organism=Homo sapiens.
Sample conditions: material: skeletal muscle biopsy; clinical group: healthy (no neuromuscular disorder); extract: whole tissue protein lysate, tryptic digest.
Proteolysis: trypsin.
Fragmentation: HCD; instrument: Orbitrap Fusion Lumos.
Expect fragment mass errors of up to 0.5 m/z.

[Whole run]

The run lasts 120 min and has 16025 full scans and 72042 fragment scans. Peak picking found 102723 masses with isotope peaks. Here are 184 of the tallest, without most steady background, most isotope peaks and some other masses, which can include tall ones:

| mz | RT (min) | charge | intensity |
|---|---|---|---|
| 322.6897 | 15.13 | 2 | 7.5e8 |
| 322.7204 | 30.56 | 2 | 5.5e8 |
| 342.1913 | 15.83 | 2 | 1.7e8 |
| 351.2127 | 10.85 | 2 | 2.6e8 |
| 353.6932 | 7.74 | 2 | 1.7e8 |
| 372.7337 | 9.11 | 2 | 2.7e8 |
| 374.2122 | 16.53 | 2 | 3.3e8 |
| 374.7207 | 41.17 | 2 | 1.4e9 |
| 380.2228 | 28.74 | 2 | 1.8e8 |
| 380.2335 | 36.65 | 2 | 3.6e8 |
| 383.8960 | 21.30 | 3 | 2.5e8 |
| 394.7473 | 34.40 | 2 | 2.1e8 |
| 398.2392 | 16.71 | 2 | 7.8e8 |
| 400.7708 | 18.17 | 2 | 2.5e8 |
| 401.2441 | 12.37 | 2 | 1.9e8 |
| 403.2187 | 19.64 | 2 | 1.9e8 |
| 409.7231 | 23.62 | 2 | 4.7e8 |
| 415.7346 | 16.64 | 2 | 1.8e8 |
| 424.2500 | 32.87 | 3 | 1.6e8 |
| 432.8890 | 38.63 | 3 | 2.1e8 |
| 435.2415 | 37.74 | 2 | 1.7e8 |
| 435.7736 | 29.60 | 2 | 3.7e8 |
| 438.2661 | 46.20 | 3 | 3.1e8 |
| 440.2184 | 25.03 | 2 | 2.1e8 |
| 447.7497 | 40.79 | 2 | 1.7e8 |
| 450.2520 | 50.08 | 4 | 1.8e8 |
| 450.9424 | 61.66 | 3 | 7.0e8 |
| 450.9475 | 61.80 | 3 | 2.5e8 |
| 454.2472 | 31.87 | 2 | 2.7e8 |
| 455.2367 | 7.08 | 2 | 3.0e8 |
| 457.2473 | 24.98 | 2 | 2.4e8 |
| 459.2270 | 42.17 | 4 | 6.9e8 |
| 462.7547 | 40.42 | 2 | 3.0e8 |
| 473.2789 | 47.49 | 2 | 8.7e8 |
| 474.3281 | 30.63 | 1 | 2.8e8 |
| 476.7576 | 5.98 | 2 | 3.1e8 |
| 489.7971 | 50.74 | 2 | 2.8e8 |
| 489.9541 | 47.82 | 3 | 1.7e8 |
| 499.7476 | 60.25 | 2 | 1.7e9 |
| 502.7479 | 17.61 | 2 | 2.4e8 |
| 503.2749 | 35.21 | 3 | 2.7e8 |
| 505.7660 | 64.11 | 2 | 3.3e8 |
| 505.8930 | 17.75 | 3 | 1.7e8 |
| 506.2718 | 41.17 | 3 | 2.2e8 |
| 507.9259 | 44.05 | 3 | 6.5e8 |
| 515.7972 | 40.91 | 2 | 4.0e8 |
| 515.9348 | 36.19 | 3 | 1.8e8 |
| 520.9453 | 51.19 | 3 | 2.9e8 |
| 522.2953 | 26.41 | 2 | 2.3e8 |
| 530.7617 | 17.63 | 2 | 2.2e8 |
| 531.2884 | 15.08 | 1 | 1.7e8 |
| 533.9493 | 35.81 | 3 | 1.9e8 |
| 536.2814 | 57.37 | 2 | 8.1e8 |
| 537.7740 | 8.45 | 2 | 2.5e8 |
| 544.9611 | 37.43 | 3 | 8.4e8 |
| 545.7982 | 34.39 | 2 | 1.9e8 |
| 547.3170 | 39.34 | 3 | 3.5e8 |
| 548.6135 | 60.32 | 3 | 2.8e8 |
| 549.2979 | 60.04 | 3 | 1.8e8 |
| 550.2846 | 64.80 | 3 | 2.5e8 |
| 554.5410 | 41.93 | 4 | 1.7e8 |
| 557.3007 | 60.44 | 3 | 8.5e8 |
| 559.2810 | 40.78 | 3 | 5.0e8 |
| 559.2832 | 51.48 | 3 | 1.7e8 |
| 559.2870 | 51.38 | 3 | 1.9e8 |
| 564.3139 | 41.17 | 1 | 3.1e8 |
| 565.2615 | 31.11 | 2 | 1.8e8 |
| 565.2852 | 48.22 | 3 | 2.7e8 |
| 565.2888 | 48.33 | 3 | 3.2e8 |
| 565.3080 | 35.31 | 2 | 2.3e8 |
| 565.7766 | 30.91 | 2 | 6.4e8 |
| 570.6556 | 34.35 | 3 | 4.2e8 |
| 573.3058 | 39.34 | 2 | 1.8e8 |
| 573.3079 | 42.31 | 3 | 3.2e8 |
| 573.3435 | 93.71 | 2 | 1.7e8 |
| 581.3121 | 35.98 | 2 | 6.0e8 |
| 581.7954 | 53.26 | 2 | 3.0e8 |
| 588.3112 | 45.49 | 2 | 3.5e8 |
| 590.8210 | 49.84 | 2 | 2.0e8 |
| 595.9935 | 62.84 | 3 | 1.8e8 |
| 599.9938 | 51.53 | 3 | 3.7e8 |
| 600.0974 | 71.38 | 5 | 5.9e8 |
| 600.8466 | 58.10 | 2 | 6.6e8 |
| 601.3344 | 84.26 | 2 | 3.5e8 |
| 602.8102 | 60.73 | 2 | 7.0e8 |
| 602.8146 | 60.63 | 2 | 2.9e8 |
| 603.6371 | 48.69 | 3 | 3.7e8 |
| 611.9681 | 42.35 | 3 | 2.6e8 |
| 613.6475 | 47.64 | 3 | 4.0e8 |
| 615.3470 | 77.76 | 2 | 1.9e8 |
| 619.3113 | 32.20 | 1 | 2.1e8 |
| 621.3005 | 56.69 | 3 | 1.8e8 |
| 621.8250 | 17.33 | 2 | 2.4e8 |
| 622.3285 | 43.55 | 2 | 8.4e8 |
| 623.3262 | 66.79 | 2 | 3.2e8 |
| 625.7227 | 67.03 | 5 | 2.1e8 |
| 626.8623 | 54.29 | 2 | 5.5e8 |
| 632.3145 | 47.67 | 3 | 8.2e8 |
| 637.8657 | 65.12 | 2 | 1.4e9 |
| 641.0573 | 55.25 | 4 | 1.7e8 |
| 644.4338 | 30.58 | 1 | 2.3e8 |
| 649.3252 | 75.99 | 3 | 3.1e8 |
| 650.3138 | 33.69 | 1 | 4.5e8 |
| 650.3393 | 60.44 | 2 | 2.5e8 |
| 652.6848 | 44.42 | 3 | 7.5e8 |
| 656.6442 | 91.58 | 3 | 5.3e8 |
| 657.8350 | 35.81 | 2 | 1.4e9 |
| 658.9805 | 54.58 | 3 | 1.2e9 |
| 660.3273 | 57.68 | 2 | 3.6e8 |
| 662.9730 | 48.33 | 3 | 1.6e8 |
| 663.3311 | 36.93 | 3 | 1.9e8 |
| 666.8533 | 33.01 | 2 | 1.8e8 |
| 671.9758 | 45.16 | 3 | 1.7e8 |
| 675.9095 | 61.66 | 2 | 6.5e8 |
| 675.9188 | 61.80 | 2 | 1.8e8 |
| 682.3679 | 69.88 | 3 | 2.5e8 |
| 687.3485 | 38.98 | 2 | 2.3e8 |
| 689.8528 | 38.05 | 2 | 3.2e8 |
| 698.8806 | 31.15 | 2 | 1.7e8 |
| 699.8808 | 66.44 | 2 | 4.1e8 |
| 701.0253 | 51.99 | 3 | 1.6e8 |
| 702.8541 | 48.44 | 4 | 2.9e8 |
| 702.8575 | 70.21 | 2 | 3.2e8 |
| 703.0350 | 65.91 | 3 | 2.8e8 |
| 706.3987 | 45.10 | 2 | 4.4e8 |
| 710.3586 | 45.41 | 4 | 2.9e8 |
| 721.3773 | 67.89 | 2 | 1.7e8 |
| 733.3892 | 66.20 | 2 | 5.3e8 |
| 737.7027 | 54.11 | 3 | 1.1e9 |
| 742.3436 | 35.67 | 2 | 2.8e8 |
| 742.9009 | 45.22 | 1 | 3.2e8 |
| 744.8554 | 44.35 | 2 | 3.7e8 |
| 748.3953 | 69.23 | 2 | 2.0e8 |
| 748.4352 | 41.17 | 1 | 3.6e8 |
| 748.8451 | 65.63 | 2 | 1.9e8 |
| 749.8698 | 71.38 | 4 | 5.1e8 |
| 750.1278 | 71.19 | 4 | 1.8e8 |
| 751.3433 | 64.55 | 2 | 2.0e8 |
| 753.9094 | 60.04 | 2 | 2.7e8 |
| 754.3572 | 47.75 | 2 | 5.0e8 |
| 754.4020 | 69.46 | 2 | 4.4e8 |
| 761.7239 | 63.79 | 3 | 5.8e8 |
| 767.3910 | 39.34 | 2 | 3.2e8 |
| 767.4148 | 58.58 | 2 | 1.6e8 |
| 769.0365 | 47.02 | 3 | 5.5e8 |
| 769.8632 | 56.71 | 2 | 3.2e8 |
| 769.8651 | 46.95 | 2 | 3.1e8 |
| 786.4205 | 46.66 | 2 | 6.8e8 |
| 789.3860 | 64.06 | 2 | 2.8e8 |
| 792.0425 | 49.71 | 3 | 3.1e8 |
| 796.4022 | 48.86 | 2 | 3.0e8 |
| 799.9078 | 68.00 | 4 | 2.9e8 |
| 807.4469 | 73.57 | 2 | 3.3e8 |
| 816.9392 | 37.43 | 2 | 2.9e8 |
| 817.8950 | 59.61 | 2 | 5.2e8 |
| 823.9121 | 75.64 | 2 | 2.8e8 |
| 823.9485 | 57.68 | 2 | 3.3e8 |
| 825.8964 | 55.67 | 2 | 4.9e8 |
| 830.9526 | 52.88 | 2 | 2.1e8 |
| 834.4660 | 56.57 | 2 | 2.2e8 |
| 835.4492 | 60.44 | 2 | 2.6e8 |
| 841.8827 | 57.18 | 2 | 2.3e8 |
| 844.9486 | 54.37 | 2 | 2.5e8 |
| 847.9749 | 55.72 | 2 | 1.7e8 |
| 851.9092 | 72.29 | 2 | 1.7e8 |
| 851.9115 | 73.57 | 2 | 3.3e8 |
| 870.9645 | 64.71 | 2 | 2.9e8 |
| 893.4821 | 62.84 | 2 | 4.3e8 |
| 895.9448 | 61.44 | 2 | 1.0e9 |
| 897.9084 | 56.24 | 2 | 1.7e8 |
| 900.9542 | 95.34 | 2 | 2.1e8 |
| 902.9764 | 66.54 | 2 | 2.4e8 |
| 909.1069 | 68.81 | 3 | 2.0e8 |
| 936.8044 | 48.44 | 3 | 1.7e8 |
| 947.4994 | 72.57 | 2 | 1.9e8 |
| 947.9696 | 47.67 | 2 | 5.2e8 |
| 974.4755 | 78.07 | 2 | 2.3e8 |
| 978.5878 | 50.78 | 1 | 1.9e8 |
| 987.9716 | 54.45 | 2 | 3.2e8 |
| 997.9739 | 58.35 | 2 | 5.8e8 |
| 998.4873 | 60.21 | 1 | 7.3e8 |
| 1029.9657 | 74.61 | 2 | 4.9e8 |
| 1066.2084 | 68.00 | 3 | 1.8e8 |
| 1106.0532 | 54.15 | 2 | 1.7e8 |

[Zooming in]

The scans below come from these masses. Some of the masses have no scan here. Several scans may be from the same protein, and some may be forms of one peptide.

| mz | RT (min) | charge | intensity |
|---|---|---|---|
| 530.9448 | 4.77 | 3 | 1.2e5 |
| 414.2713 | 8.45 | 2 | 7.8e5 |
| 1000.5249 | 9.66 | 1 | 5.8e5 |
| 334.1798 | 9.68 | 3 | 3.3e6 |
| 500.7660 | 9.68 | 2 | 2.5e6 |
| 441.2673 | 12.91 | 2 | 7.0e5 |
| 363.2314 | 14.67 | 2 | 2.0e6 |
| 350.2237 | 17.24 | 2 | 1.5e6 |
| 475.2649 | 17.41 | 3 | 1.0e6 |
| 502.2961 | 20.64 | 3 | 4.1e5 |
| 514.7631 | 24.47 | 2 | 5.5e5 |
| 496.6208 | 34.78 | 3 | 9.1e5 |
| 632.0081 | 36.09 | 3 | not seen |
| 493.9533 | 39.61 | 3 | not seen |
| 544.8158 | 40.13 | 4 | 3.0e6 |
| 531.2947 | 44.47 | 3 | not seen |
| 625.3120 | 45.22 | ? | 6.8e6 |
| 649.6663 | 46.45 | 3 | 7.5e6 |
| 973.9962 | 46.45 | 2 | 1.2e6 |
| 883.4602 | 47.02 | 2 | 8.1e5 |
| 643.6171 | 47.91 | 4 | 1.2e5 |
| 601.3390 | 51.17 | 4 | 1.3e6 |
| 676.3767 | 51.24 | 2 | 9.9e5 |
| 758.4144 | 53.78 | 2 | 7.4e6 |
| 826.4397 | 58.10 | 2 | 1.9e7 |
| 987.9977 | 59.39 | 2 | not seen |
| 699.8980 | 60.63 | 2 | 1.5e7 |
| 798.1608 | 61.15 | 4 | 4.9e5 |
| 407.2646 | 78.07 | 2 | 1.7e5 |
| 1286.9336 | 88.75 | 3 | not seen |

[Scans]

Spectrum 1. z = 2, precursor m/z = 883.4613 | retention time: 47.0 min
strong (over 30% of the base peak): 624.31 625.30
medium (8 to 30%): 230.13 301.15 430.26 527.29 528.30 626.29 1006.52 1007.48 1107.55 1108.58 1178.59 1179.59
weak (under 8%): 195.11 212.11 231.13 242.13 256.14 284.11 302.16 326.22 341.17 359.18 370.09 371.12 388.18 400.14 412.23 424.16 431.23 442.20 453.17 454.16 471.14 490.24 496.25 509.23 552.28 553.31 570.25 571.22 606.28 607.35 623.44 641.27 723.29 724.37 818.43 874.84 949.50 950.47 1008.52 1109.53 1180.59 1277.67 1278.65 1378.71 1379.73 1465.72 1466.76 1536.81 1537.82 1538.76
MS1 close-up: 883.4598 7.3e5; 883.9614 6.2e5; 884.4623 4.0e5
Sequence: TQASTVATGPEVPPPWK
Certainty: 0.99
Source protein: Titin (TTN, Q8WZ42)
Peak annotations: y3 +PWK (430.26), y4 +P (527.29), y5 +P (624.31), y6 +V (723.29), y8 +PE (949.50), y9 +G (1006.52), y10 +T (1107.55), y11 +A (1178.59), y12 +V (1277.67), y13 +T (1378.71), y14 +S (1465.72), y15 +A (1536.81), b2 +TQ (230.13), b3 +A (301.15), b4 +S (388.18), y3-H2O (412.23), y4-H2O (509.23), y5-H2O (606.28), b2-H2O (212.11), b3-NH3 (284.11), b4-H2O (370.09), b5-H2O (471.14), b6-H2O (570.25), b7-H2O (641.27), y3+i (431.23), y4+i (528.30), y5+i (625.30), y8+i (950.47), y10+i (1108.58)

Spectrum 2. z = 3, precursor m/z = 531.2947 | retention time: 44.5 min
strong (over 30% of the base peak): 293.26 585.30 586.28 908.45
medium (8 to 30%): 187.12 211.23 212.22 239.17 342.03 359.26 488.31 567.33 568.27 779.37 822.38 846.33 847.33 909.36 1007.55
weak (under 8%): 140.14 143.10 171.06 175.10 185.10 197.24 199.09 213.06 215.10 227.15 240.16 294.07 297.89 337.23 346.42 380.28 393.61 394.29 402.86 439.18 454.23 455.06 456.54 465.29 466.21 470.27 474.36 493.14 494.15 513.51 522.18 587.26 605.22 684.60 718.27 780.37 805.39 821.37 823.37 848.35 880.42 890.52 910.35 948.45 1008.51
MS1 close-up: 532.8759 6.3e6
Sequence: KPEVLPDEVPEALR
Certainty: 0.99
Source protein: a variant or close relative of Titin (TTN, Q8WZ42)
Peak annotations: y1 +R (175.10), y3 +AL (359.26), y4 +E (488.31), y5 +P (585.30), y5^2 (293.26), b4 (454.23), b5 +L (567.33), b7 +PD (779.37), b8 +E (908.45), b9 +V (1007.55), y4-H2O (470.27), b3-H2O (337.23), y5+i (586.28), b7+i (780.37), b8+i (909.36)

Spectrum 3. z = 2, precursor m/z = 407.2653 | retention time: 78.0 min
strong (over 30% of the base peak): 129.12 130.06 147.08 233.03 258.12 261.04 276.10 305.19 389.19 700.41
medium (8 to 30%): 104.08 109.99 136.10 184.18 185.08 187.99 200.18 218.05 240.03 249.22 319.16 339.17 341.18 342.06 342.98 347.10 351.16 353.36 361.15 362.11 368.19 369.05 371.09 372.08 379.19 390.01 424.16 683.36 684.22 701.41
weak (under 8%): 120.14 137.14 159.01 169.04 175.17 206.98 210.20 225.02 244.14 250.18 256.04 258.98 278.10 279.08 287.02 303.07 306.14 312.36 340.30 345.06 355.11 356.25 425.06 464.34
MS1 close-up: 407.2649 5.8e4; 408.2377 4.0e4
Sequence: (+27.99)-TKPKLAK
Certainty: 0.25
Next best: KPAKKNK 0.10; TKPK(+27.99)LAK 0.10; TK(+27.99)PKLAK 0.05; other 0.50
Source protein: a variant or close relative of Titin (TTN, Q8WZ42), if the peptide is right
Peak annotations (top candidate): y1 +K (147.08), y2 +A (218.05), y6^2 (342.98), b1 +(+27.99)-T (130.06), b2 +K (258.12), b3 +P (355.11), y1-H2O (129.12), y2-H2O (200.18), b2-H2O (240.03)

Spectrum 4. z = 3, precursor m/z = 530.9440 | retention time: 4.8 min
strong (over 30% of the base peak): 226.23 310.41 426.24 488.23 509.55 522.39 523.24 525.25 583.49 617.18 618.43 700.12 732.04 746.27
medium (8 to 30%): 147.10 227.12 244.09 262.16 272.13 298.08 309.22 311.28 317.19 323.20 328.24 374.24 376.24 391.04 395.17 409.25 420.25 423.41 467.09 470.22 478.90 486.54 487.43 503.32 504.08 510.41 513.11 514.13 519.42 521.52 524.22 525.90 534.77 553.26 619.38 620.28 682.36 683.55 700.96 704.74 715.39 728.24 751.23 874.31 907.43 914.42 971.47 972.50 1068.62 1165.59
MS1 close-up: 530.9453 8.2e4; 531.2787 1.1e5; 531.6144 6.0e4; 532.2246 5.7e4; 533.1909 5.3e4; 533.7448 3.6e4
Sequence: KPEAPPPKEPEM(+15.99)PK
Certainty: 0.99
Source protein: a variant or close relative of Titin (TTN, Q8WZ42)
Peak annotations: y1 +K (147.10), y2 +P (244.09), y3 +M(+15.99) (391.04), y5 +PE (617.18), y5^2 (309.22), y6 +E (746.27), y7 +K (874.31), y8 +P (971.47), y8^2 (486.54), y9 +P (1068.62), y9^2 (534.77), y10 +P (1165.59), y10^2 (583.49), y12^2 +EA (683.55), y13^2 +P (732.04), b4 (426.24), b5 +P (523.24), b5^2 (262.16), b6 +P (620.28), b8^2 +PK (423.41), y6-H2O (728.24), b9-H2O^2 (478.90), b2 or y2-H2O (226.23), b9^2 or y13^3 (488.23), prec-H2O^3 (525.25), b5+i (524.22), y8+i (972.50)

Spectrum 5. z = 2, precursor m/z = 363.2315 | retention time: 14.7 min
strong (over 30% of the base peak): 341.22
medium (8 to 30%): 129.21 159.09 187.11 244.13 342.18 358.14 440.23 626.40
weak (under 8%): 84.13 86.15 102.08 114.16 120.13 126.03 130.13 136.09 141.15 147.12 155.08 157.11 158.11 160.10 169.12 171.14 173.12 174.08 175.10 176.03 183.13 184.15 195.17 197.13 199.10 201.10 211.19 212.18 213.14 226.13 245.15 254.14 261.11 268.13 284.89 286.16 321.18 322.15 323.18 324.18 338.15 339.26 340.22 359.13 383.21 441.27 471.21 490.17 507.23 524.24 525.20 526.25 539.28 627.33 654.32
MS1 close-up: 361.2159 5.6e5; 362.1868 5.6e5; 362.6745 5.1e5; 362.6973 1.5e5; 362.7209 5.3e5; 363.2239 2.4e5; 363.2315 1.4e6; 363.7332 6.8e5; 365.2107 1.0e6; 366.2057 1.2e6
Sequence: VSVVPPK
Certainty: 0.99
Source protein: a variant or close relative of Titin (TTN, Q8WZ42)
Peak annotations: y1 +K (147.12), y2 +P (244.13), y3 +P (341.22), y4 +V (440.23), y5 +V (539.28), y6 +S (626.40), b2 +VS (187.11), b3 +V (286.16), y1-H2O (129.21), y2-H2O (226.13), y3-H2O (323.18), b2-H2O (169.12), b3-H2O (268.13), a2 (159.09), y4+i (441.27), y6+i (627.33)

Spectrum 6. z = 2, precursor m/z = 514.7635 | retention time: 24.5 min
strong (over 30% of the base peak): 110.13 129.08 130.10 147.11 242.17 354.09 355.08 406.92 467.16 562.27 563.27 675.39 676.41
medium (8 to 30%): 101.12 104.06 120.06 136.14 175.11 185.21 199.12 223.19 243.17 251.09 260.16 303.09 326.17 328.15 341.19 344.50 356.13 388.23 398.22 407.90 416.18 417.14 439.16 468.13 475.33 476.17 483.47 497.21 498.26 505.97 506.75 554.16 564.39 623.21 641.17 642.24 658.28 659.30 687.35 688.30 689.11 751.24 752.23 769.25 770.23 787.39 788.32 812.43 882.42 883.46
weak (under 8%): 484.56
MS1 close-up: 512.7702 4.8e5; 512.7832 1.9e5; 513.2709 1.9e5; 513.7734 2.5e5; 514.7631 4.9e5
Sequence: (+27.99)-GMHISSQIK
Certainty: 0.90
Source protein: Titin (TTN, Q8WZ42)
Peak annotations: y1 +K (147.11), y2 +I (260.16), y3 +Q (388.23), y4 +S (475.33), y5 +S (562.27), y6 +I (675.39), y7 +H (812.43), y7^2 (406.92), b3 +(+27.99)-GMH (354.09), b4 +I (467.16), b5 +S (554.16), b6 +S (641.17), b7 +Q (769.25), b8 +I (882.42), y1-H2O (129.08), y2-H2O (242.17), b6-H2O (623.21), b7-H2O (751.24), a3 (326.17), prec-H2O^2 (505.97), M immonium (104.06), H immonium (110.13), b3+i (355.08), b4+i (468.13), y5+i (563.27), y6+i (676.41)

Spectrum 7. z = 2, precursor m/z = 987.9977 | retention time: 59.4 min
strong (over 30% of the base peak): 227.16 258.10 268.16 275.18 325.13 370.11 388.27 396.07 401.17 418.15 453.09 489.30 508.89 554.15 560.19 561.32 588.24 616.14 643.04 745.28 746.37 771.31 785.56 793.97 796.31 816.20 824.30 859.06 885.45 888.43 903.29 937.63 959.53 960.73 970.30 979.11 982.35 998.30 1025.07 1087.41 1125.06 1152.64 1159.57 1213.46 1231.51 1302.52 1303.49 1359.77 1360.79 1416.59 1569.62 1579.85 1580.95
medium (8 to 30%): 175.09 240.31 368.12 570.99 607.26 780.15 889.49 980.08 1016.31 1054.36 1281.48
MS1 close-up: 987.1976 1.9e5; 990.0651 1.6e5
Sequence: (+27.99)-TEHGYEASIAGSAIATLQK
Certainty: 0.85
Next best: other 0.15
Source protein: Titin (TTN, Q8WZ42)
Peak annotations: y2 +QK (275.18), y3 +L (388.27), y4 +T (489.30), y5 +A (560.19), y9 (888.43), y10 +A (959.53), y12 +SI (1159.57), y14 +EA (1359.77), y16 +GY (1579.85), y17^2 +H (859.06), b3 +(+27.99)-TEH (396.07), b4 +G (453.09), b5 +Y (616.14), b6 +E (745.28), b7 +A (816.20), b8 +S (903.29), b9 +I (1016.31), b10 +A (1087.41), b12 +GS (1231.51), b13 +A (1302.52), b12-H2O (1213.46), b16-H2O (1569.62), a3 (368.12), a5 (588.24), prec-H2O^2 (979.11), b6+i (746.37), y9+i (889.49), y14+i (1360.79), y16+i (1580.95)

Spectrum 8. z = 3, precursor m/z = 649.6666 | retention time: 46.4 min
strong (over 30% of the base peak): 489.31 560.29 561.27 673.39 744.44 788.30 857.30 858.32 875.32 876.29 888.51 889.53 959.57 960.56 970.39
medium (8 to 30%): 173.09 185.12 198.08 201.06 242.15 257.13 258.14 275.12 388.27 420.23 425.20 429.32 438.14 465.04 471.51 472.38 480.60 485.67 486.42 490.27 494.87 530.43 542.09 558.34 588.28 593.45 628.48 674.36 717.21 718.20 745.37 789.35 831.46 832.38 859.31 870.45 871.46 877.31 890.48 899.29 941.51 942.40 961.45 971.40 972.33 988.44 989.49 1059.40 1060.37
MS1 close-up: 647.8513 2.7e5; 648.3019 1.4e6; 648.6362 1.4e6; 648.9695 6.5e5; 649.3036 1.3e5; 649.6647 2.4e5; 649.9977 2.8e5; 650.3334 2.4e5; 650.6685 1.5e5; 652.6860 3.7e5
Relative to scan 7, this peptide measures about 28.00 Da lighter. Recurring here: that scan's y2, y3, y4, y5, y9 and y10. Moved by the same mass: that scan's b4 to 425.20, b5 to 588.28, b6 to 717.21, b7 to 788.30, b8 to 875.32.
Sequence: TEHGYEASIAGSAIATLQK
Certainty: 0.99
Source protein: Titin (TTN, Q8WZ42)
Peak annotations: y2 +QK (275.12), y3 +L (388.27), y4 +T (489.31), y5 +A (560.29), y6 +I (673.39), y7 +A (744.44), y8 +S (831.46), y9 +G (888.51), y10 +A (959.57), y10^2 (480.60), b4 (425.20), b5 +Y (588.28), b6 +E (717.21), b7 +A (788.30), b8 +S (875.32), b8^2 (438.14), b9 +I (988.44), b9^2 (494.87), b10 +A (1059.40), b10^2 (530.43), y2-H2O (257.13), y2-NH3 (258.14), b8-H2O (857.30), b9-H2O (970.39), b9-H2O^2 (485.67), b12-H2O^2 (593.45), y4+i (490.27), y5+i (561.27), y6+i (674.36), b6+i (718.20), y7+i (745.37), b7+i (789.35), y8+i (832.38), b8-H2O+i (858.32), b8+i (876.29), y9+i (889.53), y10+i (960.56), b9-H2O+i (971.40), b9+i (989.49), b10+i (1060.37)

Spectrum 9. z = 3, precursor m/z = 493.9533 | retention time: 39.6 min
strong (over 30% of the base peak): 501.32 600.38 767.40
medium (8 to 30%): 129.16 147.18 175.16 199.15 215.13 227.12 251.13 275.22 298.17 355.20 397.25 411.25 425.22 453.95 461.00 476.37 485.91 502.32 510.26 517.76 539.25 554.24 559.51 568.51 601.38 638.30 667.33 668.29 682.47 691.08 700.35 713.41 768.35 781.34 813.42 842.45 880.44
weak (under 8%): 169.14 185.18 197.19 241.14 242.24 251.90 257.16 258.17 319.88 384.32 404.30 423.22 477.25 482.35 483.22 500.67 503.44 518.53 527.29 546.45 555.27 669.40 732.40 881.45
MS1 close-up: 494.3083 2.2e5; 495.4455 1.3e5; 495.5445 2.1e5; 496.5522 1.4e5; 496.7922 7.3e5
Sequence: VPEALQEIVPEKK
Certainty: 0.99
Source protein: a variant or close relative of Titin (TTN, Q8WZ42)
Peak annotations: y1 +K (147.18), y2 +K (275.22), y3 +E (404.30), y4 +P (501.32), y4^2 (251.13), y5 +V (600.38), y6 +I (713.41), y7 +E (842.45), y8^2 +Q (485.91), y12^2 (691.08), b2 +VP (197.19), b4 +EA (397.25), b5 +L (510.26), b6 +Q (638.30), b6^2 (319.88), b7 +E (767.40), b7^2 (384.32), b8 +I (880.44), b12^2 (667.33), y2-H2O (257.16), y2-NH3 (258.17), a2 (169.14), a3 (298.17), a5 (482.35), y4+i (502.32), y5+i (601.38), b7+i (768.35), b8+i (881.45)

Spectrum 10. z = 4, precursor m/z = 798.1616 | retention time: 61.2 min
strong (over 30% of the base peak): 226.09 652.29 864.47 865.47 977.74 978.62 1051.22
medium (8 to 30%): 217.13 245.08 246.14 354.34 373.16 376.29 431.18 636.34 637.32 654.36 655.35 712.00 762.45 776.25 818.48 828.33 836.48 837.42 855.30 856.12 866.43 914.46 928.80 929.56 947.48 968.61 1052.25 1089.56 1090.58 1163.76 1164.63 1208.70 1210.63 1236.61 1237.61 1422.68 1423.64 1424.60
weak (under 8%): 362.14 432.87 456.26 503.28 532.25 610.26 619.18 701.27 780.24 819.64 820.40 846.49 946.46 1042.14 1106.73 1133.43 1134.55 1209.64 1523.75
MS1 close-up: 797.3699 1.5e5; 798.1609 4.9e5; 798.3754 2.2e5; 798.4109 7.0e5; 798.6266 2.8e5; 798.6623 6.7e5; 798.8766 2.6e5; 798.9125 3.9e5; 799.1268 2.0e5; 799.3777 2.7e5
Sequence: VRAEPTPLPQFPFADTPDTYKSEAGVEVK
Certainty: 0.99
Source protein: Titin (TTN, Q8WZ42)
Peak annotations: y2 +VK (246.14), y8 (818.48), y9 +K (946.46), y11 +TY (1210.63), y13 +PD (1422.68), y13^2 (712.00), y14 +T (1523.75), y14^2 (762.45), y16^2 +AD (855.30), y17^2 +F (928.80), y18^2 +P (977.74), y18^3 (652.29), y19^2 +F (1051.22), y19^3 (701.27), y21^2 +PQ (1163.76), b6 (654.36), b7^2 +P (376.29), b8 +L (864.47), b8^2 (432.87), b10 +PQ (1089.56), b11 +F (1236.61), y18-H2O^2 (968.61), y19-H2O^2 (1042.14), b6-H2O (636.34), a8 (836.48), a11 (1208.70), b14^2 or y21^3 (776.25), b6+i (655.35), b8+i (865.47), b10+i (1090.58), b11+i (1237.61), y13+i (1423.64)

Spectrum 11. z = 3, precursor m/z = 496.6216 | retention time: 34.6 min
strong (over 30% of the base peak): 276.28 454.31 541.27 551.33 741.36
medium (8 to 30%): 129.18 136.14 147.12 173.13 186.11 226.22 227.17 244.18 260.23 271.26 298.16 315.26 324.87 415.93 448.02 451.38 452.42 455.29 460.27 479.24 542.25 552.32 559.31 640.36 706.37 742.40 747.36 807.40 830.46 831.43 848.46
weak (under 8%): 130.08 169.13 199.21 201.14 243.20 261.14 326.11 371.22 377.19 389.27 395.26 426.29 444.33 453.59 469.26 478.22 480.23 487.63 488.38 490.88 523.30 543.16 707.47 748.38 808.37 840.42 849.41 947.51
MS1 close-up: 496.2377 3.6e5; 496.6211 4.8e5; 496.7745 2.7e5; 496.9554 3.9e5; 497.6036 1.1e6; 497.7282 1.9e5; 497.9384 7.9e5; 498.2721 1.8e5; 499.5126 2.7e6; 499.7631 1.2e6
Sequence: KPEVPPVTVPEAPK
Certainty: 0.99
Source protein: a variant or close relative of Titin (TTN, Q8WZ42)
Peak annotations: y1 +K (147.12), y2 +P (244.18), y3 +A (315.26), y4 +E (444.33), y5 +P (541.27), y5^2 (271.26), y6 +V (640.36), y7 +T (741.36), y7^2 (371.22), y8 +V (840.42), y9^2 +P (469.26), b2 +KP (226.22), b4 +EV (454.31), b5 +P (551.33), b5^2 (276.28), b6^2 +P (324.87), b7 +V (747.36), b8 +T (848.46), b9 +V (947.51), y1-H2O (129.18), y2-NH3 (227.17), y3-NH3 (298.16), y9-H2O^2 (460.27), b8-H2O (830.46), b8-H2O^2 (415.93), b4+i (455.29), y5+i (542.25), b5+i (552.32), y7+i (742.40), b7+i (748.38), b8-H2O+i (831.43), b8+i (849.41)

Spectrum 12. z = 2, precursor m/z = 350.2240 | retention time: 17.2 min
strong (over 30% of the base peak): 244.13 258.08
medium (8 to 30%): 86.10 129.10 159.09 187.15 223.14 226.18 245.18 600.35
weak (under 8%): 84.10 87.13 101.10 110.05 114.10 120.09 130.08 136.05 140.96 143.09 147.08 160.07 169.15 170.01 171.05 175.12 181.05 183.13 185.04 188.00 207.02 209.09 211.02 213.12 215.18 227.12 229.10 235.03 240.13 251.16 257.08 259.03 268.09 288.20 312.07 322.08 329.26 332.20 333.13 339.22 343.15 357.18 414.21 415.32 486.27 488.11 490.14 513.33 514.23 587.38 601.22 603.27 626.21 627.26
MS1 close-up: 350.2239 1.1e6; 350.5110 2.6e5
Sequence: VSVAVPK
Certainty: 0.99
Source protein: a variant or close relative of Titin (TTN, Q8WZ42)
Peak annotations: y1 +K (147.08), y2 +P (244.13), y3 +V (343.15), y4 +A (414.21), y5 +V (513.33), y6 +S (600.35), b2 +VS (187.15), b4 +VA (357.18), y1-H2O (129.10), y2-H2O (226.18), b2-H2O (169.15), b3-H2O (268.09), a2 (159.09), a3 (258.08), y4+i (415.32), y5+i (514.23), y6+i (601.22)

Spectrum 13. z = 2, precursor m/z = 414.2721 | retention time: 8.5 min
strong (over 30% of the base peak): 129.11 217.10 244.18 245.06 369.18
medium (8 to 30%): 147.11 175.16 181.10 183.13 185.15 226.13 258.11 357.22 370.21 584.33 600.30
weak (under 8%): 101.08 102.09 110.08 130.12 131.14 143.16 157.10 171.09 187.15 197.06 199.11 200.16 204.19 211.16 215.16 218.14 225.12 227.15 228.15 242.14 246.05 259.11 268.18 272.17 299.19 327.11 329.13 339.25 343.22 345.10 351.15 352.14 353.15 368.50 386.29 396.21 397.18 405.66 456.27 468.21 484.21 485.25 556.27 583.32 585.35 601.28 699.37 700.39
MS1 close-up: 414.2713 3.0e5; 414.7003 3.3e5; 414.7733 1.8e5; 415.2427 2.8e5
Relative to scan 12, the neutral mass is about 128.10 Da heavier. Recurring here: that scan's y1, y2, y3 and y6. Shifted by that mass: that scan's b4 to 485.25 (b5 here).
Sequence: KVSVAVPK
Certainty: 0.99
Source protein: a variant or close relative of Titin (TTN, Q8WZ42)
Peak annotations: y1 +K (147.11), y2 +P (244.18), y3 +V (343.22), y6 +SVA (600.30), y7 +V (699.37), b2 +KV (228.15), b5 +SVA (485.25), b6 +V (584.33), y1-H2O (129.11), y2-H2O (226.13), y6-NH3 (583.32), b2-NH3 (211.16), b5-NH3 (468.21), a1 (101.08), b6+i (585.35), y6+i (601.28), y7+i (700.39)

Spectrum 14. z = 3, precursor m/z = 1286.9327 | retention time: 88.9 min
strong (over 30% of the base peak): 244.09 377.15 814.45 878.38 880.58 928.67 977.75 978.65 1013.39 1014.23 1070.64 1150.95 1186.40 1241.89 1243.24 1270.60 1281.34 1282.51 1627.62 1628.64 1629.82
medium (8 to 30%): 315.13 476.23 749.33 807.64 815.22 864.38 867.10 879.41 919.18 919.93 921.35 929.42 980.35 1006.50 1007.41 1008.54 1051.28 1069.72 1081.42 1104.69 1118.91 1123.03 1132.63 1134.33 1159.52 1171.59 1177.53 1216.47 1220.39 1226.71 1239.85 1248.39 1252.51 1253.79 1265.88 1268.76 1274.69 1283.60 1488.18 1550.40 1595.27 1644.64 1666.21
Sequence: FTCSAVNEAGTVSTSCYLAVQVSEEFEKETTAVTEK
Certainty: 0.90
Source protein: Titin (TTN, Q8WZ42)
Peak annotations: y3 +TEK (377.15), y4 +V (476.23), y7 +TTA (749.33), y8 +E (878.38), y9 +K (1006.50), y14 (1627.62), y14^2 (814.45), y17^2 +VQV (977.75), y18^2 +A (1013.39), y19^2 +L (1069.72), b10 (980.35), b11 +T (1081.42), y31-H2O^2 (1666.21), y20^2 or b23-H2O^2 (1150.95), y14+i (1628.64)

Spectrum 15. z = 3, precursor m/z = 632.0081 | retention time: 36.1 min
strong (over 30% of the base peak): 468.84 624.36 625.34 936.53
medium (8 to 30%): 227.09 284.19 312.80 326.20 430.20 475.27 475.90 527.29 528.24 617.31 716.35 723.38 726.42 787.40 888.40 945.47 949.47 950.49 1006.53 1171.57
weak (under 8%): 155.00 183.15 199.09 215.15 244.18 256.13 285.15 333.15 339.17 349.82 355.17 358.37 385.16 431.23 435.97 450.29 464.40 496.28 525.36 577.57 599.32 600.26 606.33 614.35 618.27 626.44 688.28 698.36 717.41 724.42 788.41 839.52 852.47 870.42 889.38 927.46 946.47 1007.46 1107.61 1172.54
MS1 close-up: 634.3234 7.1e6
Against scan 1, the neutral mass is about 128.09 Da heavier. The peaks in common include that scan's y3, y4, y5, y6, y8, y9 and y10.
Sequence: KTQASTVATGPEVPPPWK
Certainty: 0.99
Source protein: Titin (TTN, Q8WZ42)
Peak annotations: y2 +WK (333.15), y3 +P (430.20), y4 +P (527.29), y5 +P (624.36), y5^2 (312.80), y6 +V (723.38), y7 +E (852.47), y8 +P (949.47), y8^2 (475.27), y9 +G (1006.53), y10 +T (1107.61), b4^2 (215.15), b6 +ST (617.31), b7 +V (716.35), b8 +A (787.40), b9 +T (888.40), b10 +G (945.47), b12 +PE (1171.57), y5-H2O (606.33), b6-H2O (599.32), b7-H2O (698.36), b9-H2O (870.42), b10-H2O (927.46), y3+i (431.23), y4+i (528.24), b6+i (618.27), y5+i (625.34), b7+i (717.41), y6+i (724.42), b8+i (788.41), b9+i (889.38), b10+i (946.47), y8+i (950.49), y9+i (1007.46), b12+i (1172.54)

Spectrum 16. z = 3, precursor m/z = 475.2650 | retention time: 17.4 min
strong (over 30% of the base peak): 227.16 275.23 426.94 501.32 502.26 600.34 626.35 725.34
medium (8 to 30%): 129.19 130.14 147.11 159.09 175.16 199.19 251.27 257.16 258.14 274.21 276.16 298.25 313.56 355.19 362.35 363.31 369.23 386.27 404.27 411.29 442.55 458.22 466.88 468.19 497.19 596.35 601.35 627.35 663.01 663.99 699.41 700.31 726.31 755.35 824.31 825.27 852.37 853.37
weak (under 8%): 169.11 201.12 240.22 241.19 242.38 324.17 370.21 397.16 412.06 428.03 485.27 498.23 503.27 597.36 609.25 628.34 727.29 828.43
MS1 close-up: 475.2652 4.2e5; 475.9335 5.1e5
Sequence: VPEAAQEVVPEKK
Certainty: 0.99
Source protein: a variant or close relative of Titin (TTN, Q8WZ42)
Peak annotations: y1 +K (147.11), y2 +K (275.23), y3 +E (404.27), y4 +P (501.32), y4^2 (251.27), y5 +V (600.34), y6 +V (699.41), y7 +E (828.43), y12^2 (663.01), y12^3 (442.55), b4 (397.16), b5 +A (468.19), b6 +Q (596.35), b7 +E (725.34), b7^2 (363.31), y3-H2O (386.27), a2 (169.11), a3 (298.25), a4 (369.23), y4+i (502.26), b6+i (597.36), y5+i (601.35), b7+i (726.31)

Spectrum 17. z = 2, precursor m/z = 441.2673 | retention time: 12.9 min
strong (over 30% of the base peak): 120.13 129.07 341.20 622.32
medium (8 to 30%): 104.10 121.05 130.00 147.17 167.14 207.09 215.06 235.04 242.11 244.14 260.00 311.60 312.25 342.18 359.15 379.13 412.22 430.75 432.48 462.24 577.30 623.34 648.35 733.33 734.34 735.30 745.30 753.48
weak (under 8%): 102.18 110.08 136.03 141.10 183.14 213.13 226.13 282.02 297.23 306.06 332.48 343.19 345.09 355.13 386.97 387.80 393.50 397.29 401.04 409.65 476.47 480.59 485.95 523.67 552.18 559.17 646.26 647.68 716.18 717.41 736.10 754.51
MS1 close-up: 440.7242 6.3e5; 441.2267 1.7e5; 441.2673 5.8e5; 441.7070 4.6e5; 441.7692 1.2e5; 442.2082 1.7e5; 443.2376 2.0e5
Sequence: KMPLAPPK
Certainty: 0.99
Source protein: a variant or close relative of Titin (TTN, Q8WZ42)
Peak annotations: y1 +K (147.17), y2 +P (244.14), y3 +P (341.20), y4 +A (412.22), y6 +PL (622.32), y7 +M (753.48), b2 +KM (260.00), y1-H2O (129.07), y2-H2O (226.13), b2-H2O (242.11), b7-H2O (717.41), prec-H2O^2 (432.48), M immonium (104.10), y6+i (623.34), y7+i (754.51)

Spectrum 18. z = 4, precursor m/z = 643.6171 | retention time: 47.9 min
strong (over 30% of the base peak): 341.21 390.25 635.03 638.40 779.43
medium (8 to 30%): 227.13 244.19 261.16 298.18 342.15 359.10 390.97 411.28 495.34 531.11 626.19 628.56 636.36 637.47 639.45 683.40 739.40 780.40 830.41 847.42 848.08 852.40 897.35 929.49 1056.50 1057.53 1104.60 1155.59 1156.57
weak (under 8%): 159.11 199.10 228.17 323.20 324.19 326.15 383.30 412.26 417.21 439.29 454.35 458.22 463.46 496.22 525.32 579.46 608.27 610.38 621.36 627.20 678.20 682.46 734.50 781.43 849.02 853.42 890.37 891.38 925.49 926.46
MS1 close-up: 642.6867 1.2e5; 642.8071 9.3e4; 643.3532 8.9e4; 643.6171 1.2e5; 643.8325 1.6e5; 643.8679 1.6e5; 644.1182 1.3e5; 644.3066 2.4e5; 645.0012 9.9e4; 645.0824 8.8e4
Sequence: KVPEAIPPKPESPPPEVPEVLPPK
Certainty: 0.99
Source protein: a variant or close relative of Titin (TTN, Q8WZ42)
Peak annotations: y2 +PK (244.19), y3 +P (341.21), y6 +EVL (682.46), y7 +P (779.43), y7^2 (390.25), y10 +PEV (1104.60), y19^3 (683.40), b5 (525.32), b6 +I (638.40), b12^2 (637.47), b14^2 +PP (734.50), b16^2 +PE (847.42), b17^2 +V (897.35), y2-NH3 (227.13), y3-H2O (323.20), b6-NH3 (621.36), b12-H2O^2 (628.56), b22-H2O^2 (1155.59), a6 (610.38), b6+i (639.45), y7+i (780.40)

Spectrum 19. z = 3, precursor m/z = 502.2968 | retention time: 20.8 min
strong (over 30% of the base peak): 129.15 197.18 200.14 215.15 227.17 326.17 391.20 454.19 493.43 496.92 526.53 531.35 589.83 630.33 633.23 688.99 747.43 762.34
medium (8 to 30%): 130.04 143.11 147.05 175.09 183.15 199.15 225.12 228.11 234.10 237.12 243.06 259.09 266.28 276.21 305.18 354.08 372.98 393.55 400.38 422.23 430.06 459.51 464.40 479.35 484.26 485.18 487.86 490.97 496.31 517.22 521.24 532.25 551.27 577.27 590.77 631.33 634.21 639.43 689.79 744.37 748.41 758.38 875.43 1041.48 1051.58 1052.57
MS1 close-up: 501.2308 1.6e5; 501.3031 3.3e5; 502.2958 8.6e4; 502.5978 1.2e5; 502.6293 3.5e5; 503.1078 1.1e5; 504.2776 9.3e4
Sequence: KPEVPPVKVPEASK
Certainty: 0.99
Source protein: a variant or close relative of Titin (TTN, Q8WZ42)
Peak annotations: y1 +K (147.05), y2 +S (234.10), y3 +A (305.18), y5 +PE (531.35), y5^2 (266.28), y6 +V (630.33), y7 +K (758.38), y10 +PPV (1051.58), y10^2 (526.53), y13^2 +PEV (688.99), b4 (454.19), b5 +P (551.27), b5^2 (276.21), b7 +PV (747.43), b8 +K (875.43), b9^2 +V (487.86), y1-H2O (129.15), prec-H2O^3 (496.31), y5+i (532.25), b7+i (748.41), y10+i (1052.57)

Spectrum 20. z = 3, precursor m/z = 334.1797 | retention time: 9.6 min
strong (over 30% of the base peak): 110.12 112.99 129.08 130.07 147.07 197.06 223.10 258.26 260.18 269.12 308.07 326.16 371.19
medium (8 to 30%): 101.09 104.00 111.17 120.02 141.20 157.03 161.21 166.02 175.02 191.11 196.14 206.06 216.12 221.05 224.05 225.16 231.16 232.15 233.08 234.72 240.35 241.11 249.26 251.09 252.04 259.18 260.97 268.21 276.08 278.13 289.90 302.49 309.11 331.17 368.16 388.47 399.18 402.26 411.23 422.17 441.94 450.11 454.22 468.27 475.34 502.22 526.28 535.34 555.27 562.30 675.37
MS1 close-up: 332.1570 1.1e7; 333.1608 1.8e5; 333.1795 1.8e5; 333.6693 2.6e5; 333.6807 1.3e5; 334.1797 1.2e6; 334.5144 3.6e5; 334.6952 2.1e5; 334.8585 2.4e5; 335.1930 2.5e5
Against scan 6, this peptide measures about 28.00 Da lighter. The peaks in common include that scan's y1, y2, y4, y5 and y6. Moved by the same mass: that scan's b3 to 326.16, b5 to 526.28.
Sequence: GMHISSQIK
Certainty: 0.99
Source protein: Titin (TTN, Q8WZ42)
Peak annotations: y1 +K (147.07), y2 +I (260.18), y4 +SQ (475.34), y5 +S (562.30), y6 +I (675.37), b3 +GMH (326.16), b5 +IS (526.28), b7^2 +SQ (371.19), y1-H2O (129.08), b3-H2O (308.07), M immonium (104.00), H immonium (110.12)

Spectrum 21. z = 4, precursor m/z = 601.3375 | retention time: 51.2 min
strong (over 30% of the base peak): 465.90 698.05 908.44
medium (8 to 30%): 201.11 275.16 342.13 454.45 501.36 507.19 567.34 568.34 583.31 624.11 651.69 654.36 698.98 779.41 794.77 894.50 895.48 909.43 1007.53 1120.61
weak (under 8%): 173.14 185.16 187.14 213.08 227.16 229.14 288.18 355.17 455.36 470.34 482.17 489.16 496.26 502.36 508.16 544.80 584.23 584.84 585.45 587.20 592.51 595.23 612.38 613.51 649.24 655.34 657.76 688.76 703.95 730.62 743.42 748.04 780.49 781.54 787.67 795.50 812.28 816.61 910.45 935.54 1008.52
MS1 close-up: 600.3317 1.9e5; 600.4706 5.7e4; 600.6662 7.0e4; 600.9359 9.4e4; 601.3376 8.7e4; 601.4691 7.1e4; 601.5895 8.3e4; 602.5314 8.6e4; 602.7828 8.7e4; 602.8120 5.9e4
Sequence: KPEVLPDEVPEALREVVPEKK selected as M+1
Certainty: 0.99
Source protein: a variant or close relative of Titin (TTN, Q8WZ42)
Peak annotations: y2 +KK (275.16), y4 +PE (501.36), y10^2 (584.84), y12^2 +PE (698.05), y12^3 (465.90), b3 +KPE (355.17), b5 +VL (567.34), b7 +PD (779.41), b8 +E (908.44), b9 +V (1007.53), y5-NH3 (583.31), b5+i (568.34), y5-NH3+i (584.23), b7+i (780.49), b8+i (909.43), b9+i (1008.52)

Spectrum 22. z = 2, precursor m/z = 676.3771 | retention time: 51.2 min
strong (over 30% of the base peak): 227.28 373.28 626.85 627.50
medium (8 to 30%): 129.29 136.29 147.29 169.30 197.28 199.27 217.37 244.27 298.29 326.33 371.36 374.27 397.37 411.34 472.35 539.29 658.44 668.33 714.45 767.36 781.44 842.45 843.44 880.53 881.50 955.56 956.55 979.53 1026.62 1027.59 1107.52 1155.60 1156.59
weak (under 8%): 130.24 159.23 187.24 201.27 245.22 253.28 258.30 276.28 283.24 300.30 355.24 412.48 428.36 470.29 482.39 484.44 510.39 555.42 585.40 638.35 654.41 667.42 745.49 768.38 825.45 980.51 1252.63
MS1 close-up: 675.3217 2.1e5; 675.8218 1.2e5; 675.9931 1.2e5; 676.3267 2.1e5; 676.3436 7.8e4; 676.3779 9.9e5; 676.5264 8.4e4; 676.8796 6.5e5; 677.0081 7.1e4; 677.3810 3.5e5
Relative to scan 9, the neutral mass is about 128.10 Da lighter. Shared peaks include scan 9's b2, b4, b5, b6, b7, b8 and y1. Moved by the same mass: scan 9's y3 to 276.28 (y2 here), y4 to 373.28 (y3 here), y5 to 472.35 (y4 here), y6 to 585.40 (y5 here), y7 to 714.45 (y6 here).
Sequence: VPEALQEIVPEK
Certainty: 0.99
Source protein: a variant or close relative of Titin (TTN, Q8WZ42)
Peak annotations: y1 +K (147.29), y2 +E (276.28), y3 +P (373.28), y4 +V (472.35), y5 +I (585.40), y6 +E (714.45), y7 +Q (842.45), y8 +L (955.56), y9 +A (1026.62), y10 +E (1155.60), y11 +P (1252.63), y11^2 (626.85), b2 +VP (197.28), b3 +E (326.33), b4 +A (397.37), b5 +L (510.39), b6 +Q (638.35), b7 +E (767.36), b8 +I (880.53), b9 +V (979.53), y2-H2O (258.30), y3-H2O (355.24), y7-NH3 (825.45), a2 (169.30), a3 (298.29), a5 (482.39), prec-H2O^2 (667.42), y3+i (374.27), b7+i (768.38), y7+i (843.44), b8+i (881.50), y8+i (956.55), b9+i (980.51), y9+i (1027.59), y10+i (1156.59)

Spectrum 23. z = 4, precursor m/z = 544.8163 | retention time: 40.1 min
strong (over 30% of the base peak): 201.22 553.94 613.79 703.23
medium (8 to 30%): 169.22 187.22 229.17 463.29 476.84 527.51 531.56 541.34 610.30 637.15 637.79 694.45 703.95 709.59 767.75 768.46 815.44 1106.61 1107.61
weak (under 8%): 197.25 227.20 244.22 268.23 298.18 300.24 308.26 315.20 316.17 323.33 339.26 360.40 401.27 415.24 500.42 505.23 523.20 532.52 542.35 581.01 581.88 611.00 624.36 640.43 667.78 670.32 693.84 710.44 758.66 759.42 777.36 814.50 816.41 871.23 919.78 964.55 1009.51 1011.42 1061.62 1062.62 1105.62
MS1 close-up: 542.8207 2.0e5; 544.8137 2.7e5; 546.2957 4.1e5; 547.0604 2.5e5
Sequence: APVAPPKEPEVPPVKVPEAPK
Certainty: 0.99
Source protein: a variant or close relative of Titin (TTN, Q8WZ42)
Peak annotations: y2 +PK (244.22), y3 +A (315.20), y5 +PE (541.34), y6 +V (640.43), y7 +K (768.46), y9 +PV (964.55), y10 +P (1061.62), y10^2 (531.56), y13^2 +PEV (693.84), y13^3 (463.29), y14^2 +E (758.66), y16^2 +PK (871.23), y17^2 +P (919.78), y17^3 (613.79), b2 +AP (169.22), b3 +V (268.23), b4 +A (339.26), y2-NH3 (227.20), y3-NH3 (298.18), y18^3 or y12-NH3^2 (637.15), y5+i (542.35), y10+i (1062.62)

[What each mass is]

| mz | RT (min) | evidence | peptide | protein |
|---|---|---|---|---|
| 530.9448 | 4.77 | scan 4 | KPEAPPPKEPEM(+15.99)PK | a variant or close relative of TTN |
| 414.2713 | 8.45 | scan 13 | KVSVAVPK | a variant or close relative of TTN |
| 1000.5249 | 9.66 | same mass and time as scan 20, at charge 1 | GMHISSQIK | TTN |
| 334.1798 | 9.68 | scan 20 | GMHISSQIK | TTN |
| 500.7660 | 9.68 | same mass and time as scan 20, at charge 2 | GMHISSQIK | TTN |
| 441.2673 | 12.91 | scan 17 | KMPLAPPK | a variant or close relative of TTN |
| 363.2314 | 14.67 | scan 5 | VSVVPPK | a variant or close relative of TTN |
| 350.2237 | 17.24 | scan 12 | VSVAVPK | a variant or close relative of TTN |
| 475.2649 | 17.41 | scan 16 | VPEAAQEVVPEKK | a variant or close relative of TTN |
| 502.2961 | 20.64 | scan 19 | KPEVPPVKVPEASK | a variant or close relative of TTN |
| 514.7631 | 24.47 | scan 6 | (+27.99)-GMHISSQIK | TTN |
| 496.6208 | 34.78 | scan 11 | KPEVPPVTVPEAPK | a variant or close relative of TTN |
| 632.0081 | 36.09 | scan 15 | KTQASTVATGPEVPPPWK | TTN |
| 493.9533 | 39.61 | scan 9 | VPEALQEIVPEKK | a variant or close relative of TTN |
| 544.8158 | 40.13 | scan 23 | APVAPPKEPEVPPVKVPEAPK | a variant or close relative of TTN |
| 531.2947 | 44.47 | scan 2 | KPEVLPDEVPEALR | a variant or close relative of TTN |
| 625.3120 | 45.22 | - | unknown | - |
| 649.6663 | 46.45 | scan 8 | TEHGYEASIAGSAIATLQK | TTN |
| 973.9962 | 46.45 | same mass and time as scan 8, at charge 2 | TEHGYEASIAGSAIATLQK | TTN |
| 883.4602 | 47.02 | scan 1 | TQASTVATGPEVPPPWK | TTN |
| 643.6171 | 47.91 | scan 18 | KVPEAIPPKPESPPPEVPEVLPPK | a variant or close relative of TTN |
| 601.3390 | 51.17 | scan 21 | KPEVLPDEVPEALREVVPEKK selected as M+1 | a variant or close relative of TTN |
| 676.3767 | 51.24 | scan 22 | VPEALQEIVPEK | a variant or close relative of TTN |
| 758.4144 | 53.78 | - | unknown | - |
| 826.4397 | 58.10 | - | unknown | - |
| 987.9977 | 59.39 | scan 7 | (+27.99)-TEHGYEASIAGSAIATLQK | TTN |
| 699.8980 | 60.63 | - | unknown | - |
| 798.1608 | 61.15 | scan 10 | VRAEPTPLPQFPFADTPDTYKSEAGVEVK | TTN |
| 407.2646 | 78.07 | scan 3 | (+27.99)-TKPKLAK (only a guess) | a variant or close relative of TTN, if the peptide is right |
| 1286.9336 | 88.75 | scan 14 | FTCSAVNEAGTVSTSCYLAVQVSEEFEKETTAVTEK | TTN |

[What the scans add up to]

- Scans 1, 2, 4, 5, 6, 7, 8, 9, 10, 11, 12, 13, 14, 15, 16, 17, 18, 19, 20, 21, 22 and 23: 20 peptides of Titin (TTN, Q8WZ42) or of its close relatives. Scan 3 may belong here too.